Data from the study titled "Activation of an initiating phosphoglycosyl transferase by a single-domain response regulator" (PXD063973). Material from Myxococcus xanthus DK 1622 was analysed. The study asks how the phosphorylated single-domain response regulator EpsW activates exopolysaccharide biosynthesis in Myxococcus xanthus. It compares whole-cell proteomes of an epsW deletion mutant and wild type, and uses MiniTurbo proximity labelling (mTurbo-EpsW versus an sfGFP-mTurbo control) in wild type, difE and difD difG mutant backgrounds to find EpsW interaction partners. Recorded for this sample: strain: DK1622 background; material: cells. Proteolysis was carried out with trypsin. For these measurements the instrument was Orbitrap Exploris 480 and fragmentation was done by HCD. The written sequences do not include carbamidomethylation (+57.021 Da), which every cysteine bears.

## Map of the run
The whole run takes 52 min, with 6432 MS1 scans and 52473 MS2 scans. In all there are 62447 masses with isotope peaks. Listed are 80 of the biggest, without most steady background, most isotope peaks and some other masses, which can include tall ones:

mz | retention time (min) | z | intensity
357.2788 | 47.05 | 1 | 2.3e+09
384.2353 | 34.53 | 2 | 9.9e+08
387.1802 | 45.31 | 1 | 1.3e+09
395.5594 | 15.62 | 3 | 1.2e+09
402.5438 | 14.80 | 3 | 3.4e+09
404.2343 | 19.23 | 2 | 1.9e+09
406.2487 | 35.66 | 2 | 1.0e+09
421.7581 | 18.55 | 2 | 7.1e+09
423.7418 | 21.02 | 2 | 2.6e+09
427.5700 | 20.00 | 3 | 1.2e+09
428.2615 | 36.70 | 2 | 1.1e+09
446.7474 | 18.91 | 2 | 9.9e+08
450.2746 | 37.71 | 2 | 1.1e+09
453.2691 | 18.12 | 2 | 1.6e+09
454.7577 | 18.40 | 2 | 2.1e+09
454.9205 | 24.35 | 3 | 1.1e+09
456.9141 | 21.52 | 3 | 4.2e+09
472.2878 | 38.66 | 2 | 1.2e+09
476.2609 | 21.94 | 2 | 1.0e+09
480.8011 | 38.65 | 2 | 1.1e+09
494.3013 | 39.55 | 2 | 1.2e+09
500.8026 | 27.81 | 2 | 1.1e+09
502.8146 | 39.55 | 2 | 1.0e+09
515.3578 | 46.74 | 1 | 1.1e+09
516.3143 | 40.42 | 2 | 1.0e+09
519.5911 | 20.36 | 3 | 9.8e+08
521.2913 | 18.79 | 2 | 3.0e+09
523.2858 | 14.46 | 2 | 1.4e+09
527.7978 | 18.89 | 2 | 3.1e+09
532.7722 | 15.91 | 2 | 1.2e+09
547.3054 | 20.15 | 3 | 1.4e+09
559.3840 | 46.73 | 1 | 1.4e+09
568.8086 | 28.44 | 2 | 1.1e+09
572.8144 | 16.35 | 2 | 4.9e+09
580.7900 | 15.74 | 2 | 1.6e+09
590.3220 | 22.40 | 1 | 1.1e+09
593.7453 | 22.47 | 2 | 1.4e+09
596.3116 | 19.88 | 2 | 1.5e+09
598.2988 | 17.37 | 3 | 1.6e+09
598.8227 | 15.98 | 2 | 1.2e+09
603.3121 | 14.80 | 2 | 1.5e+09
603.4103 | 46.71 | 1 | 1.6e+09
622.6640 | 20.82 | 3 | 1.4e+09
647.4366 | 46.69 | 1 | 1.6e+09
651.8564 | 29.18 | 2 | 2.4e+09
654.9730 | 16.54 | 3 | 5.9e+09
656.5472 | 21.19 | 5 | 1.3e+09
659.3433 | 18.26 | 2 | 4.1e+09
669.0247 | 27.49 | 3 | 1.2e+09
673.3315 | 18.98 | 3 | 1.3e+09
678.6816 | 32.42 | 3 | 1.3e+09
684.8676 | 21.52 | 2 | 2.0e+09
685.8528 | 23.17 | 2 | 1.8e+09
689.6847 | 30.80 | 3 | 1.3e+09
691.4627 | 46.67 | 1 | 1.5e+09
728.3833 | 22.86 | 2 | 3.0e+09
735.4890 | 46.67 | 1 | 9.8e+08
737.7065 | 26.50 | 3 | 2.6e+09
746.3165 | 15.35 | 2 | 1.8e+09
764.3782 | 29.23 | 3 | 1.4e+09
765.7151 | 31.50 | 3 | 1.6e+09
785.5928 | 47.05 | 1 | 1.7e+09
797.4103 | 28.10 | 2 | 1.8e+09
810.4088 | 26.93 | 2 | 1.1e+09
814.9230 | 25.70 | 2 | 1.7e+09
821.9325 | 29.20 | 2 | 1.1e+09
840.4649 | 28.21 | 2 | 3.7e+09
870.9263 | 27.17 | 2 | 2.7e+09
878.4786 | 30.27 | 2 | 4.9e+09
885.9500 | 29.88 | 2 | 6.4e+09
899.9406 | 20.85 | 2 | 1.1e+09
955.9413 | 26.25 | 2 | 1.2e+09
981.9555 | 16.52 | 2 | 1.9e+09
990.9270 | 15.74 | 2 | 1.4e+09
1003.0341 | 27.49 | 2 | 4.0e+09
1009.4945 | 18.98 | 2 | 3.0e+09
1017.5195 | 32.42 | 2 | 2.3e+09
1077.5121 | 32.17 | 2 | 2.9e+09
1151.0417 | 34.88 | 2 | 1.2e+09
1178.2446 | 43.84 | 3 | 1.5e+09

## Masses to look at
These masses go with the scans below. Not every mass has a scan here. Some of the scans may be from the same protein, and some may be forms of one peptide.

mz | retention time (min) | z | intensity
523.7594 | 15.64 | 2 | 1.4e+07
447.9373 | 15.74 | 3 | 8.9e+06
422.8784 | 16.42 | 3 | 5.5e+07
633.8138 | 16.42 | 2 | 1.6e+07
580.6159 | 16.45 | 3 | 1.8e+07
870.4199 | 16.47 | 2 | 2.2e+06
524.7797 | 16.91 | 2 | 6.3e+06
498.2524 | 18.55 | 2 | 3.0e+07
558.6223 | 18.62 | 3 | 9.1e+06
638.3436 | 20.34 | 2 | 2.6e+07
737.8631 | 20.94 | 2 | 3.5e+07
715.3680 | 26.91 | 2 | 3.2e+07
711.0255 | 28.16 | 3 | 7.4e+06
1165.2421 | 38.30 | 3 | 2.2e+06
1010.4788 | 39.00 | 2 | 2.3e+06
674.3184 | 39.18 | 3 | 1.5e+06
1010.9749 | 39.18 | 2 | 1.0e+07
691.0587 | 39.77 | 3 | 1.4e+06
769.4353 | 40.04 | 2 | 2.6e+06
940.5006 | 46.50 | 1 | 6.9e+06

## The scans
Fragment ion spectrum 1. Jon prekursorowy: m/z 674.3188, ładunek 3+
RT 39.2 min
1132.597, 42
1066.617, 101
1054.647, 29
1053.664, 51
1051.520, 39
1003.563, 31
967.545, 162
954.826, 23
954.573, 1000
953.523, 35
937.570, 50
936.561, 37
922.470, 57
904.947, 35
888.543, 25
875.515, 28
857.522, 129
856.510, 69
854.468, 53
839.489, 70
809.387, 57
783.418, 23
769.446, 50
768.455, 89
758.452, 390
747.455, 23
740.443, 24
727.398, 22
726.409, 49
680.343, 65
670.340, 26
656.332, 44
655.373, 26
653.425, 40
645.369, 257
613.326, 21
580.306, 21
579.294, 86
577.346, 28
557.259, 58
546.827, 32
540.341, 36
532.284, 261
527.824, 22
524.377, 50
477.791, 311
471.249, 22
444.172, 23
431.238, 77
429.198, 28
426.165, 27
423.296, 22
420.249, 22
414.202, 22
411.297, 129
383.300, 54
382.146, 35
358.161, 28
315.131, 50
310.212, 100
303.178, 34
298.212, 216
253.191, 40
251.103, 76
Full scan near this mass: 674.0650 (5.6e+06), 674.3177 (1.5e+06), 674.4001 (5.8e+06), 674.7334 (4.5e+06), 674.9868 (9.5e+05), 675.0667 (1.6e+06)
Sequence: SYMVGN[Deamidated]GFLELETPFMGK
Conf.: 0.85
Not ruled out: none of these (0.15)
Source protein: Aspartate--tRNA(Asp/Asn) ligase (aspS, Q1D3C3)
Peaks accounted for:
251.10	b2
382.15	b3
579.29	y5
656.33	y11^2
680.34	y6
809.39	y7
922.47	y8
1051.52	y9

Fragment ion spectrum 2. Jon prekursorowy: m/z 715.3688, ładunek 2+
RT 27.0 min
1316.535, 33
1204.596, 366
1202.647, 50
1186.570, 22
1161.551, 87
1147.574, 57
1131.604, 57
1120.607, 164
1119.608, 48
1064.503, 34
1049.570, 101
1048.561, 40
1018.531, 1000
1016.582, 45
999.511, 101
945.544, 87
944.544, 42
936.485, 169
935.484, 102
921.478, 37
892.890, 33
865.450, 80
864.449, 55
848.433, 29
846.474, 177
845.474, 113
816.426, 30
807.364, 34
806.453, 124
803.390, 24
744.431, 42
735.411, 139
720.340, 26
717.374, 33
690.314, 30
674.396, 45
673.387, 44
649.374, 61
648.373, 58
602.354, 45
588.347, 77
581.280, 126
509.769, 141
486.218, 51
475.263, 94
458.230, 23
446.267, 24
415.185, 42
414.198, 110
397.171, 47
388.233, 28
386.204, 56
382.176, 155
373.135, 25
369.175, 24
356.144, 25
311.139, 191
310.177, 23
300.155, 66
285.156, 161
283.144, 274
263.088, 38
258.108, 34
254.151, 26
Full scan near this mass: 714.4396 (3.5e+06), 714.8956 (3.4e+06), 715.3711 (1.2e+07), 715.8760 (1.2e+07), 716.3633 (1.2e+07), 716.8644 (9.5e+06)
Sequence: FYALAESPQLYK
Conf.: 0.99
Source protein: Aspartate--tRNA(Asp/Asn) ligase (aspS, Q1D3C3)
Peaks accounted for:
283.14	a2
310.18	y2
311.14	b2
382.18	b3
648.37	y5
735.41	y6
864.45	y7
935.48	y8
1048.56	y9
1119.61	y10
Looks chimeric with: DIADAVTAAGVEVAK (2+), giving b3 300.16, b4 415.19, b5 486.22, y6 602.35, y7 673.39, y8 744.43, y9 845.47, y10 944.54

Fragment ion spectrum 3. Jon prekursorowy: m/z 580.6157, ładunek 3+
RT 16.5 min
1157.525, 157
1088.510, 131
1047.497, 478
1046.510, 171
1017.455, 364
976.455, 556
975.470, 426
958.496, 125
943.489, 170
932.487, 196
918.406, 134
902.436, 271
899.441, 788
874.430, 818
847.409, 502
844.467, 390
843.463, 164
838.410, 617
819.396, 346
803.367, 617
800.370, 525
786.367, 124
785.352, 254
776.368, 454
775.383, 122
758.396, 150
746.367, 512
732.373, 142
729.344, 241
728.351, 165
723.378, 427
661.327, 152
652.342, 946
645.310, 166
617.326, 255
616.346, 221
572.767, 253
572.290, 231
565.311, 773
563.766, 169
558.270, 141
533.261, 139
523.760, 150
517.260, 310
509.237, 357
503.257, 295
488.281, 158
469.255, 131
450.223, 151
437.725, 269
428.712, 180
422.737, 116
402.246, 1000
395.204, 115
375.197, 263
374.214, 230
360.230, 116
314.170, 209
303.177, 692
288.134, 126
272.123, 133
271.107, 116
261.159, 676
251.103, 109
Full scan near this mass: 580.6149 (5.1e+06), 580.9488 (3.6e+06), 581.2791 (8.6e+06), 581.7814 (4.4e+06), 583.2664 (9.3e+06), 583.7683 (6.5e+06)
Sequence: VSAHYSTGVDASYVAGR
Conf.: 0.99
Source protein: Polyketide synthase type I (MXAN_4300, Q1D4E8)
Peaks accounted for:
272.12	int. GVD
303.18	y3
395.20	b4
402.25	y4
509.24	b10^2
558.27	b5
565.31	y5
652.34	y6
723.38	y7
785.35	b8-H2O
803.37	b8
838.41	y8
902.44	b9
1017.46	b10
1088.51	b11
1157.53	b12-H2O
Looks chimeric with: WTQEELAER (2+), giving b2 288.13, y3 375.20, y4 488.28, y5 617.33, y6 746.37, y7 874.43, y8 975.47

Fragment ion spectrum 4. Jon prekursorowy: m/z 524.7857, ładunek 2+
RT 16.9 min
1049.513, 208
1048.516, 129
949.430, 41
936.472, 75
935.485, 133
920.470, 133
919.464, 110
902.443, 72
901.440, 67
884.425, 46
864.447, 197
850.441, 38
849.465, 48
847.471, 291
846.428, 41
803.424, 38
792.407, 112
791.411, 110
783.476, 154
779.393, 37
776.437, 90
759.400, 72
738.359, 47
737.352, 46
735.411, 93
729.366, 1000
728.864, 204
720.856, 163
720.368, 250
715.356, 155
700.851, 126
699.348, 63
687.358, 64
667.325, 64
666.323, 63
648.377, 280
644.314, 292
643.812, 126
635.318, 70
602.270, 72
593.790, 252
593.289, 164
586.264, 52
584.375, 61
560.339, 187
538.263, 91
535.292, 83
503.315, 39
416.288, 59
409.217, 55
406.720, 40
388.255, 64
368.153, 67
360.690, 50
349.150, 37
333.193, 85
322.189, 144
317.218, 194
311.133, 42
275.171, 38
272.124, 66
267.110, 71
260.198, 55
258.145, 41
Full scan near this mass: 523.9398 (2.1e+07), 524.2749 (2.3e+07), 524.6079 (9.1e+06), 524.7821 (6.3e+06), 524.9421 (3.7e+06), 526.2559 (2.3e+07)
Relative to scan 2, this peptide measures about 381.17 Da lighter. Shared peaks include scan 2's y5, y6, y7 and y8.
Sequence: LAESPQLYK
Conf.: 0.85
Not ruled out: none of these (0.15)
Source protein: Aspartate--tRNA(Asp/Asn) ligase (aspS, Q1D3C3)
Peaks accounted for:
648.38	y5
735.41	y6
846.43	y7-H2O
864.45	y7
935.49	y8

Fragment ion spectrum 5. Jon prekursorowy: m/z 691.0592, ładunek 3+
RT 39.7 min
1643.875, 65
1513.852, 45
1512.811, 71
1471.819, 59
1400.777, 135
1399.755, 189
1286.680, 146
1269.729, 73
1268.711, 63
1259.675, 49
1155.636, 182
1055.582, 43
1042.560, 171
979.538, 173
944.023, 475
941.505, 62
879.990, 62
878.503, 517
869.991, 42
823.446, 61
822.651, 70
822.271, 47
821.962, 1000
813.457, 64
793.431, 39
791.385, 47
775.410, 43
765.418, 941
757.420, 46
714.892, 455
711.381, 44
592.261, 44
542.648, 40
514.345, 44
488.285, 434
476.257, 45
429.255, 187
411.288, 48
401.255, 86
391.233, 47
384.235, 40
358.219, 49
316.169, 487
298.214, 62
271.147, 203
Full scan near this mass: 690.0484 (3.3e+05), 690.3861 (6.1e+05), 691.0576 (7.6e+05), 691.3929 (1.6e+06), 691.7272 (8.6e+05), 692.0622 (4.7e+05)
Sequence: LAMLLTGAESLRDVIPFPK
Conf.: 0.90
Source protein: Aspartate--tRNA(Asp/Asn) ligase (aspS, Q1D3C3)
Peaks accounted for:
316.17	b3
391.23	y3
401.26	a4
429.26	b4
488.29	y4
714.89	y13^2
765.42	y14^2
821.96	y15^2
869.99	y16-NH3^2
878.50	y16^2
944.02	y17^2
979.54	y18^2
1512.81	y14-NH3

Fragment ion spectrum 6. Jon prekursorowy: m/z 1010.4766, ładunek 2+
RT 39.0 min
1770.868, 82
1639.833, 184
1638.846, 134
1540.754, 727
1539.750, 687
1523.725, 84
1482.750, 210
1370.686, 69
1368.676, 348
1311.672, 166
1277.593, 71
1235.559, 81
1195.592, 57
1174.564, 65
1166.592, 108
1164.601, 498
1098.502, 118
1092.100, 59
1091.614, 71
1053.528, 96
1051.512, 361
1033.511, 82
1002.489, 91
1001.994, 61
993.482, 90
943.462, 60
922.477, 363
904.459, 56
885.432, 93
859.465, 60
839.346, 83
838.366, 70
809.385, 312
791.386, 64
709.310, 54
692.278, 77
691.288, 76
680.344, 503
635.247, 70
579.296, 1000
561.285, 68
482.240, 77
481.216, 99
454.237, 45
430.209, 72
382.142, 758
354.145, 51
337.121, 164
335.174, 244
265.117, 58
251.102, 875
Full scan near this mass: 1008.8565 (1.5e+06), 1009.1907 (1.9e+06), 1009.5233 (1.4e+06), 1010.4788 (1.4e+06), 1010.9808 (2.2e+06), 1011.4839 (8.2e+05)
Compared with scan 1, the neutral mass is about 1.00 Da lighter. Shared peaks include scan 1's b2, b3, y5, y6, y7, y8 and y9.
Sequence: SYMVGNGFLELETPFMGK
Conf.: 0.99
Source protein: Aspartate--tRNA(Asp/Asn) ligase (aspS, Q1D3C3)
Peaks accounted for:
251.10	b2
335.17	y3
354.15	a3
382.14	b3
481.22	b4
482.24	y4
579.30	y5
635.25	b6-NH3
680.34	y6
691.29	b7-H2O
692.28	b7-NH3
709.31	b7
791.39	y7-H2O
809.39	y7
838.37	b8-H2O
839.35	b8-NH3
885.43	y16^2
904.46	y8-H2O
922.48	y8
1033.51	y9-H2O
1051.51	y9
1098.50	b10
1164.60	y10
1311.67	y11
1368.68	y12
1482.75	y13
1539.75	y14
1540.75	y14 iso1
1638.85	y15

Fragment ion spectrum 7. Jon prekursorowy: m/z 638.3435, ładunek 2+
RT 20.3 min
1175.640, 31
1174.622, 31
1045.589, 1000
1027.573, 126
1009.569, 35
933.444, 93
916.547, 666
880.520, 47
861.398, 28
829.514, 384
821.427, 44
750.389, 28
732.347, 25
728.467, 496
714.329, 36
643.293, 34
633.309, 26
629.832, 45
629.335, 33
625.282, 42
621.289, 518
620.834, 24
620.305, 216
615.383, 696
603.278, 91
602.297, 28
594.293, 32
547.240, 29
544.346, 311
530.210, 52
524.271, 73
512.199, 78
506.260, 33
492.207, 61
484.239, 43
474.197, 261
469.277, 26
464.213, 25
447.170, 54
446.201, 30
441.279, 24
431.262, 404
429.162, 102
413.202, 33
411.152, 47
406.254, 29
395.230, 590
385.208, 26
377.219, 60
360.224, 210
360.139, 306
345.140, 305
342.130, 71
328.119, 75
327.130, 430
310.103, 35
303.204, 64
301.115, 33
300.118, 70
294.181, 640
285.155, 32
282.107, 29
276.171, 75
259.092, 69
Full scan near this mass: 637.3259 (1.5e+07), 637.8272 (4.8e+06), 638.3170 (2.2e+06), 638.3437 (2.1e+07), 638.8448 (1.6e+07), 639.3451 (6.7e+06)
Sequence: TEESTLAIAGGVK
Conf.: 0.99
Source protein: Polyketide synthase type I (MXAN_4300, Q1D4E8)
Peaks accounted for:
259.09	int. EE
285.16	int. AGGV
303.20	y3
342.13	b3-H2O
360.14	b3
360.22	y4
406.25	y9-H2O^2
429.16	b4-H2O
431.26	y5
447.17	b4
530.21	b5-H2O
544.35	y6
615.38	y7
629.34	precursor-H2O^2
629.83	precursor-NH3^2
643.29	b6-H2O
714.33	b7-H2O
728.47	y8
732.35	b7
829.51	y9
916.55	y10
1027.57	y11-H2O
1045.59	y11
1174.62	y12

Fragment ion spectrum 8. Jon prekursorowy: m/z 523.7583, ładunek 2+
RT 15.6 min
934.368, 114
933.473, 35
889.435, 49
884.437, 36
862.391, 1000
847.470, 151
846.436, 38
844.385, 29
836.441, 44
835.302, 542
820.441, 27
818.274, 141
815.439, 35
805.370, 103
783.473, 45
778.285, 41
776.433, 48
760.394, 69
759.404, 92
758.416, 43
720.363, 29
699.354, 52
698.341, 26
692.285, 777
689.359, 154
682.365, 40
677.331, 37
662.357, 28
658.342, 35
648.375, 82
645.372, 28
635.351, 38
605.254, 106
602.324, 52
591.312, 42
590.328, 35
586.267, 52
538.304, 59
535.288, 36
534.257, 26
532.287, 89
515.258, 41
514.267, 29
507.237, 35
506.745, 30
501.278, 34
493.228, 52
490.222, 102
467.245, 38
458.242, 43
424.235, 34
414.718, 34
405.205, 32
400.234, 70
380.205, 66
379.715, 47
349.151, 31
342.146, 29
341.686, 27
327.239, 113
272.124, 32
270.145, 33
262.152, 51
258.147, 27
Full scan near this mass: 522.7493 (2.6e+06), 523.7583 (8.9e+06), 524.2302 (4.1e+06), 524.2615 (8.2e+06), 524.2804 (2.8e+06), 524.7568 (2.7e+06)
Sequence: ALGISDEDAR
Conf.: 0.99
Source protein: Aspartate--tRNA(Asp/Asn) ligase (aspS, Q1D3C3)
Peaks accounted for:
258.15	int. GIS
490.22	y4
605.25	y5
692.29	y6
805.37	y7
844.39	y8-H2O
862.39	y8
Looks chimeric with: AEAQLM[Oxidation]LQK (2+), giving b3 272.12, y4 535.29, y5 648.38, y6 776.43, y7 847.47

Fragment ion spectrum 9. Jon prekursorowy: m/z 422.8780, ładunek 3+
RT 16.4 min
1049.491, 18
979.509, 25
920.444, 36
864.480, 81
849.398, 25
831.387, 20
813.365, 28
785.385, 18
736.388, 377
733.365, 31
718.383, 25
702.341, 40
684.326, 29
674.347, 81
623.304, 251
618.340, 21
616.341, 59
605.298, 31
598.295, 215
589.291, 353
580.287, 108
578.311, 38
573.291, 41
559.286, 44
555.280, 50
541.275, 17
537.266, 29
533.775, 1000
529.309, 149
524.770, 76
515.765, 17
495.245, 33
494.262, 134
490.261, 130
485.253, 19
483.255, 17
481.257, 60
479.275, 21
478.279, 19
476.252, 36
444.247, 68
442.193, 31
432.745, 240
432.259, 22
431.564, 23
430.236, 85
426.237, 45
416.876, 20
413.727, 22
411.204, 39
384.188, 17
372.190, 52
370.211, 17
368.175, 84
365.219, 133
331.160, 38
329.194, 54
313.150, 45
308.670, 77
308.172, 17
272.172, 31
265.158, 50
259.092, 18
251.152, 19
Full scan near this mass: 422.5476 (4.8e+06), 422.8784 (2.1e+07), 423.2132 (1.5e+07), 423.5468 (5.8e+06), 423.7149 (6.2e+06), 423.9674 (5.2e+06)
Sequence: AESDKLEEFAK
Conf.: 0.99
Source protein: Aspartate--tRNA(Asp/Asn) ligase (aspS, Q1D3C3)
Peaks accounted for:
259.09	int. EE
313.15	int. SDK-H2O
331.16	int. SDK
365.22	y3
416.88	precursor-H2O^3
432.75	y7^2
444.25	int. SDKL
476.25	y4-H2O
481.26	y8-H2O^2
490.26	y8^2
494.26	y4
524.77	y9-H2O^2
533.78	y9^2
589.29	y10-H2O^2
598.30	y10^2
605.30	y5-H2O
623.30	y5
718.38	y6-H2O
736.39	y6
864.48	y7
979.51	y8

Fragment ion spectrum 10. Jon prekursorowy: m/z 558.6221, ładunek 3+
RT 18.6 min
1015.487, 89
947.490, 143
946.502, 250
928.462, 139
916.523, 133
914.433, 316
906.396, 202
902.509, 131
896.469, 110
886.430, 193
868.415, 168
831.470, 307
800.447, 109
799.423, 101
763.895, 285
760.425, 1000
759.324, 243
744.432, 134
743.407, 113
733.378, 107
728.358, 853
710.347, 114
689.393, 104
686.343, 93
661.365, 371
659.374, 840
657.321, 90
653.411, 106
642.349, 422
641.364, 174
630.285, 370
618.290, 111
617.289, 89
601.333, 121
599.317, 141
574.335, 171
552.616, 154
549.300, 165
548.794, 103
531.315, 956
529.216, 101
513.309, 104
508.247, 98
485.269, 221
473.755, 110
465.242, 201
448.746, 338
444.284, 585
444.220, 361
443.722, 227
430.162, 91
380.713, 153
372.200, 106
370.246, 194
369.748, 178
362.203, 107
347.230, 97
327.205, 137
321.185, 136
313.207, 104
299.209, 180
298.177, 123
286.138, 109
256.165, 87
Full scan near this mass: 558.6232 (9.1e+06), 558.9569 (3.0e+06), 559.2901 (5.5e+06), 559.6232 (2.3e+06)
Sequence: AKVADGGEWTQSPLSK
Conf.: 0.99
Source protein: Aspartate--tRNA(Asp/Asn) ligase (aspS, Q1D3C3)
Peaks accounted for:
286.14	int. VAD
298.18	int. SPL
299.21	b3
321.19	y6-H2O^2
347.23	y3
370.25	b4
372.20	y7-NH3^2
380.71	y7^2
444.28	y4
465.24	y8-NH3^2
473.76	y8^2
485.27	b5
508.25	b10^2
513.31	y5-H2O
531.32	y5
552.62	precursor-H2O^3
599.32	b7
641.36	y6-H2O
642.35	y6-NH3
659.37	y6
710.35	b8-H2O
728.36	b8
760.43	y7
914.43	b9
946.50	y8
1015.49	b10

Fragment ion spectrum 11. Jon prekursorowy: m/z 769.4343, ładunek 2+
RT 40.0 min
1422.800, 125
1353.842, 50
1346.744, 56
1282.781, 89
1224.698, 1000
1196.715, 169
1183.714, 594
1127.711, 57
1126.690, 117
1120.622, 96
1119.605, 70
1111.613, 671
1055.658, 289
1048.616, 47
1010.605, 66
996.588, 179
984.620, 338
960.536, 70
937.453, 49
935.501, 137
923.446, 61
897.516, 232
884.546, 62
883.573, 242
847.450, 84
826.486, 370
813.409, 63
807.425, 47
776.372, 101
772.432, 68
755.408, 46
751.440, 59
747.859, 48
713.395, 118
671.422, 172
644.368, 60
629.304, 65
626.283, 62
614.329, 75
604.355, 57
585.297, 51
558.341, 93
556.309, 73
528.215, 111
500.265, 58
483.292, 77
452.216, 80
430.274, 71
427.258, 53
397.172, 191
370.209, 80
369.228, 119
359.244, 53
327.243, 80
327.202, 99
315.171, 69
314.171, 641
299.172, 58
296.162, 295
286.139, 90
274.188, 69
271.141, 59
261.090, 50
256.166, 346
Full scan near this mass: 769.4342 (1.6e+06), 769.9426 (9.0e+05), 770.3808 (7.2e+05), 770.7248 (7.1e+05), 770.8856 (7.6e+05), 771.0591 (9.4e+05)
Sequence: KLWGEVLGIDIPTP
Conf.: 0.99
Source protein: Aspartate--tRNA(Asp/Asn) ligase (aspS, Q1D3C3)
Peaks accounted for:
286.14	int. GEV
296.16	y3-H2O
314.17	y3
427.26	y4
556.31	b10^2
614.33	b5
713.40	b6
826.49	b7
996.59	b9
1111.61	b10
1224.70	b11
1422.80	b13

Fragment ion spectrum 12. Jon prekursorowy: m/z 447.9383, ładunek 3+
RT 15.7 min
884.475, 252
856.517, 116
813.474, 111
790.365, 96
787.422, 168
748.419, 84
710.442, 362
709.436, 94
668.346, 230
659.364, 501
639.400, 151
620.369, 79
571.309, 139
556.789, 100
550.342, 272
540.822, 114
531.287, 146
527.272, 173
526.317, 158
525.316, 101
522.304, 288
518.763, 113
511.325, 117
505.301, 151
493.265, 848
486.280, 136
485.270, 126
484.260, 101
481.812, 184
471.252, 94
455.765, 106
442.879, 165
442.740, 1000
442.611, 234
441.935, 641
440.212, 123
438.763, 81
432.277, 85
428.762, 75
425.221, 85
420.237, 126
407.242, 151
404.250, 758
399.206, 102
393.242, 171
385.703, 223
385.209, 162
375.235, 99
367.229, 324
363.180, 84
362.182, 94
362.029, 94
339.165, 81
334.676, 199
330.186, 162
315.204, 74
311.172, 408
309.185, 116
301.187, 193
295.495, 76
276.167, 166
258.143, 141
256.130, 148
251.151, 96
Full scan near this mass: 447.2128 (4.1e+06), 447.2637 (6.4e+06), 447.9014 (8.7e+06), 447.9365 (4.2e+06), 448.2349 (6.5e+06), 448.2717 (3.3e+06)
Sequence: EIHVRPVPVAPK
Conf.: 0.90
Source protein: Aspartate--tRNA(Asp/Asn) ligase (aspS, Q1D3C3)
Peaks accounted for:
315.20	y3
362.18	b3-H2O
367.23	y10^3
407.24	b7-H2O^2
432.28	y8^2
441.94	precursor-H2O^3
455.77	b8-H2O^2
481.81	y9^2
505.30	b9-H2O^2
511.33	y5
540.82	b10-H2O^2
550.34	y10^2
813.47	b7-H2O
Looks chimeric with: EAGVTPQHFVTR (3+), giving y2 276.17, y3 375.24, y4 522.30, y5 659.36, y6 787.42, y7 884.48

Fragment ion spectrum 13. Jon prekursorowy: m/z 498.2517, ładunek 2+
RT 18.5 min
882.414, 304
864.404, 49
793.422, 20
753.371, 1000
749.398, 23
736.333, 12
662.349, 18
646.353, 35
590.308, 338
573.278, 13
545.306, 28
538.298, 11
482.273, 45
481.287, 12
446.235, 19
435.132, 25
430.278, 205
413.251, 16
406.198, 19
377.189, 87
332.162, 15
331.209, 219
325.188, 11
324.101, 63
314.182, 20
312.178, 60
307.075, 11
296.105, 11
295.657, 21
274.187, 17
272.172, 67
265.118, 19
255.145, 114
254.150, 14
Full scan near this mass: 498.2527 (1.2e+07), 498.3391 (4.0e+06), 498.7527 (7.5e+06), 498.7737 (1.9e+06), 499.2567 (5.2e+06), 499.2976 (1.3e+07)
Sequence: LEYCVGVR
Conf.: 0.99
Source protein: Aspartate--tRNA(Asp/Asn) ligase (aspS, Q1D3C3)
Peaks accounted for:
274.19	y2
295.66	y5^2
296.11	int. YC-CO
314.18	y3-NH3
324.10	int. YC
331.21	y3
377.19	y6^2
406.20	b3
413.25	y4-NH3
430.28	y4
573.28	y5-NH3
590.31	y5
753.37	y6
864.40	y7-H2O
882.41	y7

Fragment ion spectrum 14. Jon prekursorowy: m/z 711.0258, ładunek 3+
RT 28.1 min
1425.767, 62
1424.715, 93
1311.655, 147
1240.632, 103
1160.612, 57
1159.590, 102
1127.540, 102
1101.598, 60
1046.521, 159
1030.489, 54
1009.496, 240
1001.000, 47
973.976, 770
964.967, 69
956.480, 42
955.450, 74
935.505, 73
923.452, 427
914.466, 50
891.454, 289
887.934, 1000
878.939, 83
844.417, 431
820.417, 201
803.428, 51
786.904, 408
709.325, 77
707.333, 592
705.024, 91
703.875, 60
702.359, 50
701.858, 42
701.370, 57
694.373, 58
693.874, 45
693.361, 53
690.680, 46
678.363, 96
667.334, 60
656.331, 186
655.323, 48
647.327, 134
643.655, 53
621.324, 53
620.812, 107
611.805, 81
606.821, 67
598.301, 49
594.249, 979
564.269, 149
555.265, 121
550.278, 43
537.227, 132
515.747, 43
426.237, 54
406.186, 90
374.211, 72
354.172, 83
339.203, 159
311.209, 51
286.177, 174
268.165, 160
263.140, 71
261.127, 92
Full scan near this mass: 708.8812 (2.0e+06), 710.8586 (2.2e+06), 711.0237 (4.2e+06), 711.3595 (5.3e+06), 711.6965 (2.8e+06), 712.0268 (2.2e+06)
Sequence: LATASN[Deamidated]GEREPIAIIGMACR
Conf.: 0.99
Source protein: Polyketide synthase type I (MXAN_4300, Q1D4E8)
Peaks accounted for:
268.17	b3-H2O
286.18	b3
339.20	b4-H2O
354.17	y6^2
406.19	y3
426.24	b5-H2O
515.75	b10^2
537.23	y4
555.27	b11-H2O^2
564.27	b11^2
594.25	y5
606.82	y11-H2O^2
611.81	b12-H2O^2
620.81	b12^2
647.33	b13-H2O^2
656.33	b13^2
693.87	y12^2
694.37	y12^2 iso1
705.02	precursor-H2O^3
707.33	y6
786.90	y14^2
820.42	y7
844.42	y15^2
887.93	y16^2
891.45	y8
923.45	y17^2
964.97	y18-H2O^2
973.98	y18^2
1009.50	y19^2
1030.49	b10
1101.60	y10
1127.54	b11
1311.66	b13

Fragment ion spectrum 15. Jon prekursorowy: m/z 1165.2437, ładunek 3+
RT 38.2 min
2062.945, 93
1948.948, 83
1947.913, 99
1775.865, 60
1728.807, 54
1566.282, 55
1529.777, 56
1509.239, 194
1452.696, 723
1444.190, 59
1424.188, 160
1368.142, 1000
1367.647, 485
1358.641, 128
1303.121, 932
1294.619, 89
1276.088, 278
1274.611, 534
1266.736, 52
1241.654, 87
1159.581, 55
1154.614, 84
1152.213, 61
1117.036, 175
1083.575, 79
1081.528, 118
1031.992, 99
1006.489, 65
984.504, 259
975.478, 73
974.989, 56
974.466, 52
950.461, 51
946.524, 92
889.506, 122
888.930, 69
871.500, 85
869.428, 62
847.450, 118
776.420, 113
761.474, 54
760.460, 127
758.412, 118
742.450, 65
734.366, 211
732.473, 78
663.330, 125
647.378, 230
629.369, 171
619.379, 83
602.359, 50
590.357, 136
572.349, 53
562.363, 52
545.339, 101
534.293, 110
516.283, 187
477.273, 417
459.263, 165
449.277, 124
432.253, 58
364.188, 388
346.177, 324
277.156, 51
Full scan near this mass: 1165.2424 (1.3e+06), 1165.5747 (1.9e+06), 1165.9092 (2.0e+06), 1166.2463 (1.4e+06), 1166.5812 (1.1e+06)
Sequence: LSYLLGLEGPSMAVDTACSSSLSAVHLACQSLR
Conf.: 0.98
Source protein: Polyketide synthase type I (MXAN_4300, Q1D4E8)
Peaks accounted for:
277.16	int. YL
346.18	b3-H2O
364.19	b3
449.28	a4
459.26	b4-H2O
477.27	b4
562.36	a5
572.35	b5-H2O
590.36	b5
629.37	b6-H2O
647.38	b6
663.33	y5
732.47	a7
734.37	y6
742.45	b7-H2O
760.46	b7
847.45	y7
871.50	b8-H2O
889.51	b8
946.52	b9
974.47	y18^2
984.50	y8
1031.99	y19^2
1081.53	y20^2
1083.58	y9
1117.04	y21^2
1154.61	y10
1159.58	precursor-NH3^3
1241.65	y11
1274.61	y24^2
1294.62	y25-NH3^2
1303.12	y25^2
1358.64	y26-H2O^2
1367.65	y26^2
1368.14	y26^2 iso1
1424.19	y27^2
1444.19	y28-NH3^2
1452.70	y28^2
1509.24	y29^2
1775.87	y16
2062.95	y19

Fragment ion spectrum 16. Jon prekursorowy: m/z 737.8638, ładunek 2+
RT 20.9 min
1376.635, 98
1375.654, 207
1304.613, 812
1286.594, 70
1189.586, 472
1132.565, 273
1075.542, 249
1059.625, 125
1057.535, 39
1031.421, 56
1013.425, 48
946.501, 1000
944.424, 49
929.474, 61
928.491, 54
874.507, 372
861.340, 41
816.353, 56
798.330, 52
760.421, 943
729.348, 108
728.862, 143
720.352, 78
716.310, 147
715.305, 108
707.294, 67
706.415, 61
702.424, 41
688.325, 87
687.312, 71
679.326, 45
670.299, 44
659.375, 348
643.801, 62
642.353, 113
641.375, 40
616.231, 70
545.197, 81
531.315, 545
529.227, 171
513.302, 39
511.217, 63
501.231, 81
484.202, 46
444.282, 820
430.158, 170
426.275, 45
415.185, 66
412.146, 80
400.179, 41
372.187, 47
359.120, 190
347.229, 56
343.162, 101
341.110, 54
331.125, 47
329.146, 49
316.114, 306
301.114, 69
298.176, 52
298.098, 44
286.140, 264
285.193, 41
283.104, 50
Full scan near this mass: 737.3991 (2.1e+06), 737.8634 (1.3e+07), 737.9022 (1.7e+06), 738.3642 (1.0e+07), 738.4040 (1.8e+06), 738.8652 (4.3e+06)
Against scan 10, this peptide measures about 199.13 Da lighter. The peaks in common include that scan's y3, y4, y5, y6, y7 and y8. Moved by the same mass: scan 10's b5 to 286.14 (b3 here), b7 to 400.18 (b5 here), b8 to 529.23 (b6 here), b9 to 715.31 (b7 here), b10 to 816.35 (b8 here).
Sequence: VADGGEWTQSPLSK
Conf.: 0.99
Source protein: Aspartate--tRNA(Asp/Asn) ligase (aspS, Q1D3C3)
Peaks accounted for:
286.14	b3
298.18	int. SPL
301.11	int. ADGG
343.16	b4
347.23	y3
359.12	int. DGGE
372.19	a5
400.18	b5
426.28	y4-H2O
444.28	y4
501.23	a6
511.22	b6-H2O
513.30	y5-H2O
529.23	b6
531.32	y5
642.35	y6-NH3
643.80	y12-H2O^2
659.38	y6
679.33	y13-H2O^2
687.31	a7
688.33	y13^2
715.31	b7
728.86	precursor-H2O^2
729.35	precursor-NH3^2
760.42	y7
816.35	b8
928.49	y8-H2O
929.47	y8-NH3
946.50	y8
1013.43	b10-H2O
1057.54	y9-H2O
1075.54	y9
1132.57	y10
1189.59	y11
1286.59	y12-H2O
1304.61	y12
1375.65	y13

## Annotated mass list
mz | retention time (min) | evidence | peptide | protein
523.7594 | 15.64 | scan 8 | ALGISDEDAR | aspS
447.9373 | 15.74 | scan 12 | EIHVRPVPVAPK | aspS
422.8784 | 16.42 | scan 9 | AESDKLEEFAK | aspS
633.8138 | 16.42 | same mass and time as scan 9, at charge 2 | AESDKLEEFAK | aspS
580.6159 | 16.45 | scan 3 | VSAHYSTGVDASYVAGR | Polyketide synthase type I (Q1D4E8)
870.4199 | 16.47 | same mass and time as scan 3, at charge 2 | VSAHYSTGVDASYVAGR | Polyketide synthase type I (Q1D4E8)
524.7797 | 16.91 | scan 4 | LAESPQLYK | aspS
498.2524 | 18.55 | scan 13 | LEYCVGVR | aspS
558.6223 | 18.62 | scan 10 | AKVADGGEWTQSPLSK | aspS
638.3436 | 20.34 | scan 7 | TEESTLAIAGGVK | Polyketide synthase type I (Q1D4E8)
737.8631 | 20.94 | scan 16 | VADGGEWTQSPLSK | aspS
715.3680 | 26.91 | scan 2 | FYALAESPQLYK | aspS
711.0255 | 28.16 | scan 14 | LATASN[Deamidated]GEREPIAIIGMACR | Polyketide synthase type I (Q1D4E8)
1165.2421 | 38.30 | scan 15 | LSYLLGLEGPSMAVDTACSSSLSAVHLACQSLR | Polyketide synthase type I (Q1D4E8)
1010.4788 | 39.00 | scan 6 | SYMVGNGFLELETPFMGK | aspS
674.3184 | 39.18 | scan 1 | SYMVGN[Deamidated]GFLELETPFMGK | aspS
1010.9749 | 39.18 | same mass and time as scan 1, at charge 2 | SYMVGN[Deamidated]GFLELETPFMGK | aspS
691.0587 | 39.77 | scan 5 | LAMLLTGAESLRDVIPFPK | aspS
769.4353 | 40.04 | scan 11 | KLWGEVLGIDIPTP | aspS
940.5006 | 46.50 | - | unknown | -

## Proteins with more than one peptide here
- Scans 1, 2, 4, 5, 6, 8, 9, 10, 11, 12, 13 and 16: 11 peptides of Aspartate--tRNA(Asp/Asn) ligase (aspS, Q1D3C3). These scans cover residues 74-81, 160-177, 197-208, 264-277, 346-356, 366-381, 518-527, 554-572 and 594-605 of its 606 residues.
- Scans 3, 7, 14 and 15: 4 peptides of Polyketide synthase type I (MXAN_4300, Q1D4E8). These scans cover residues 29-48 and 175-237 of its 1422 residues.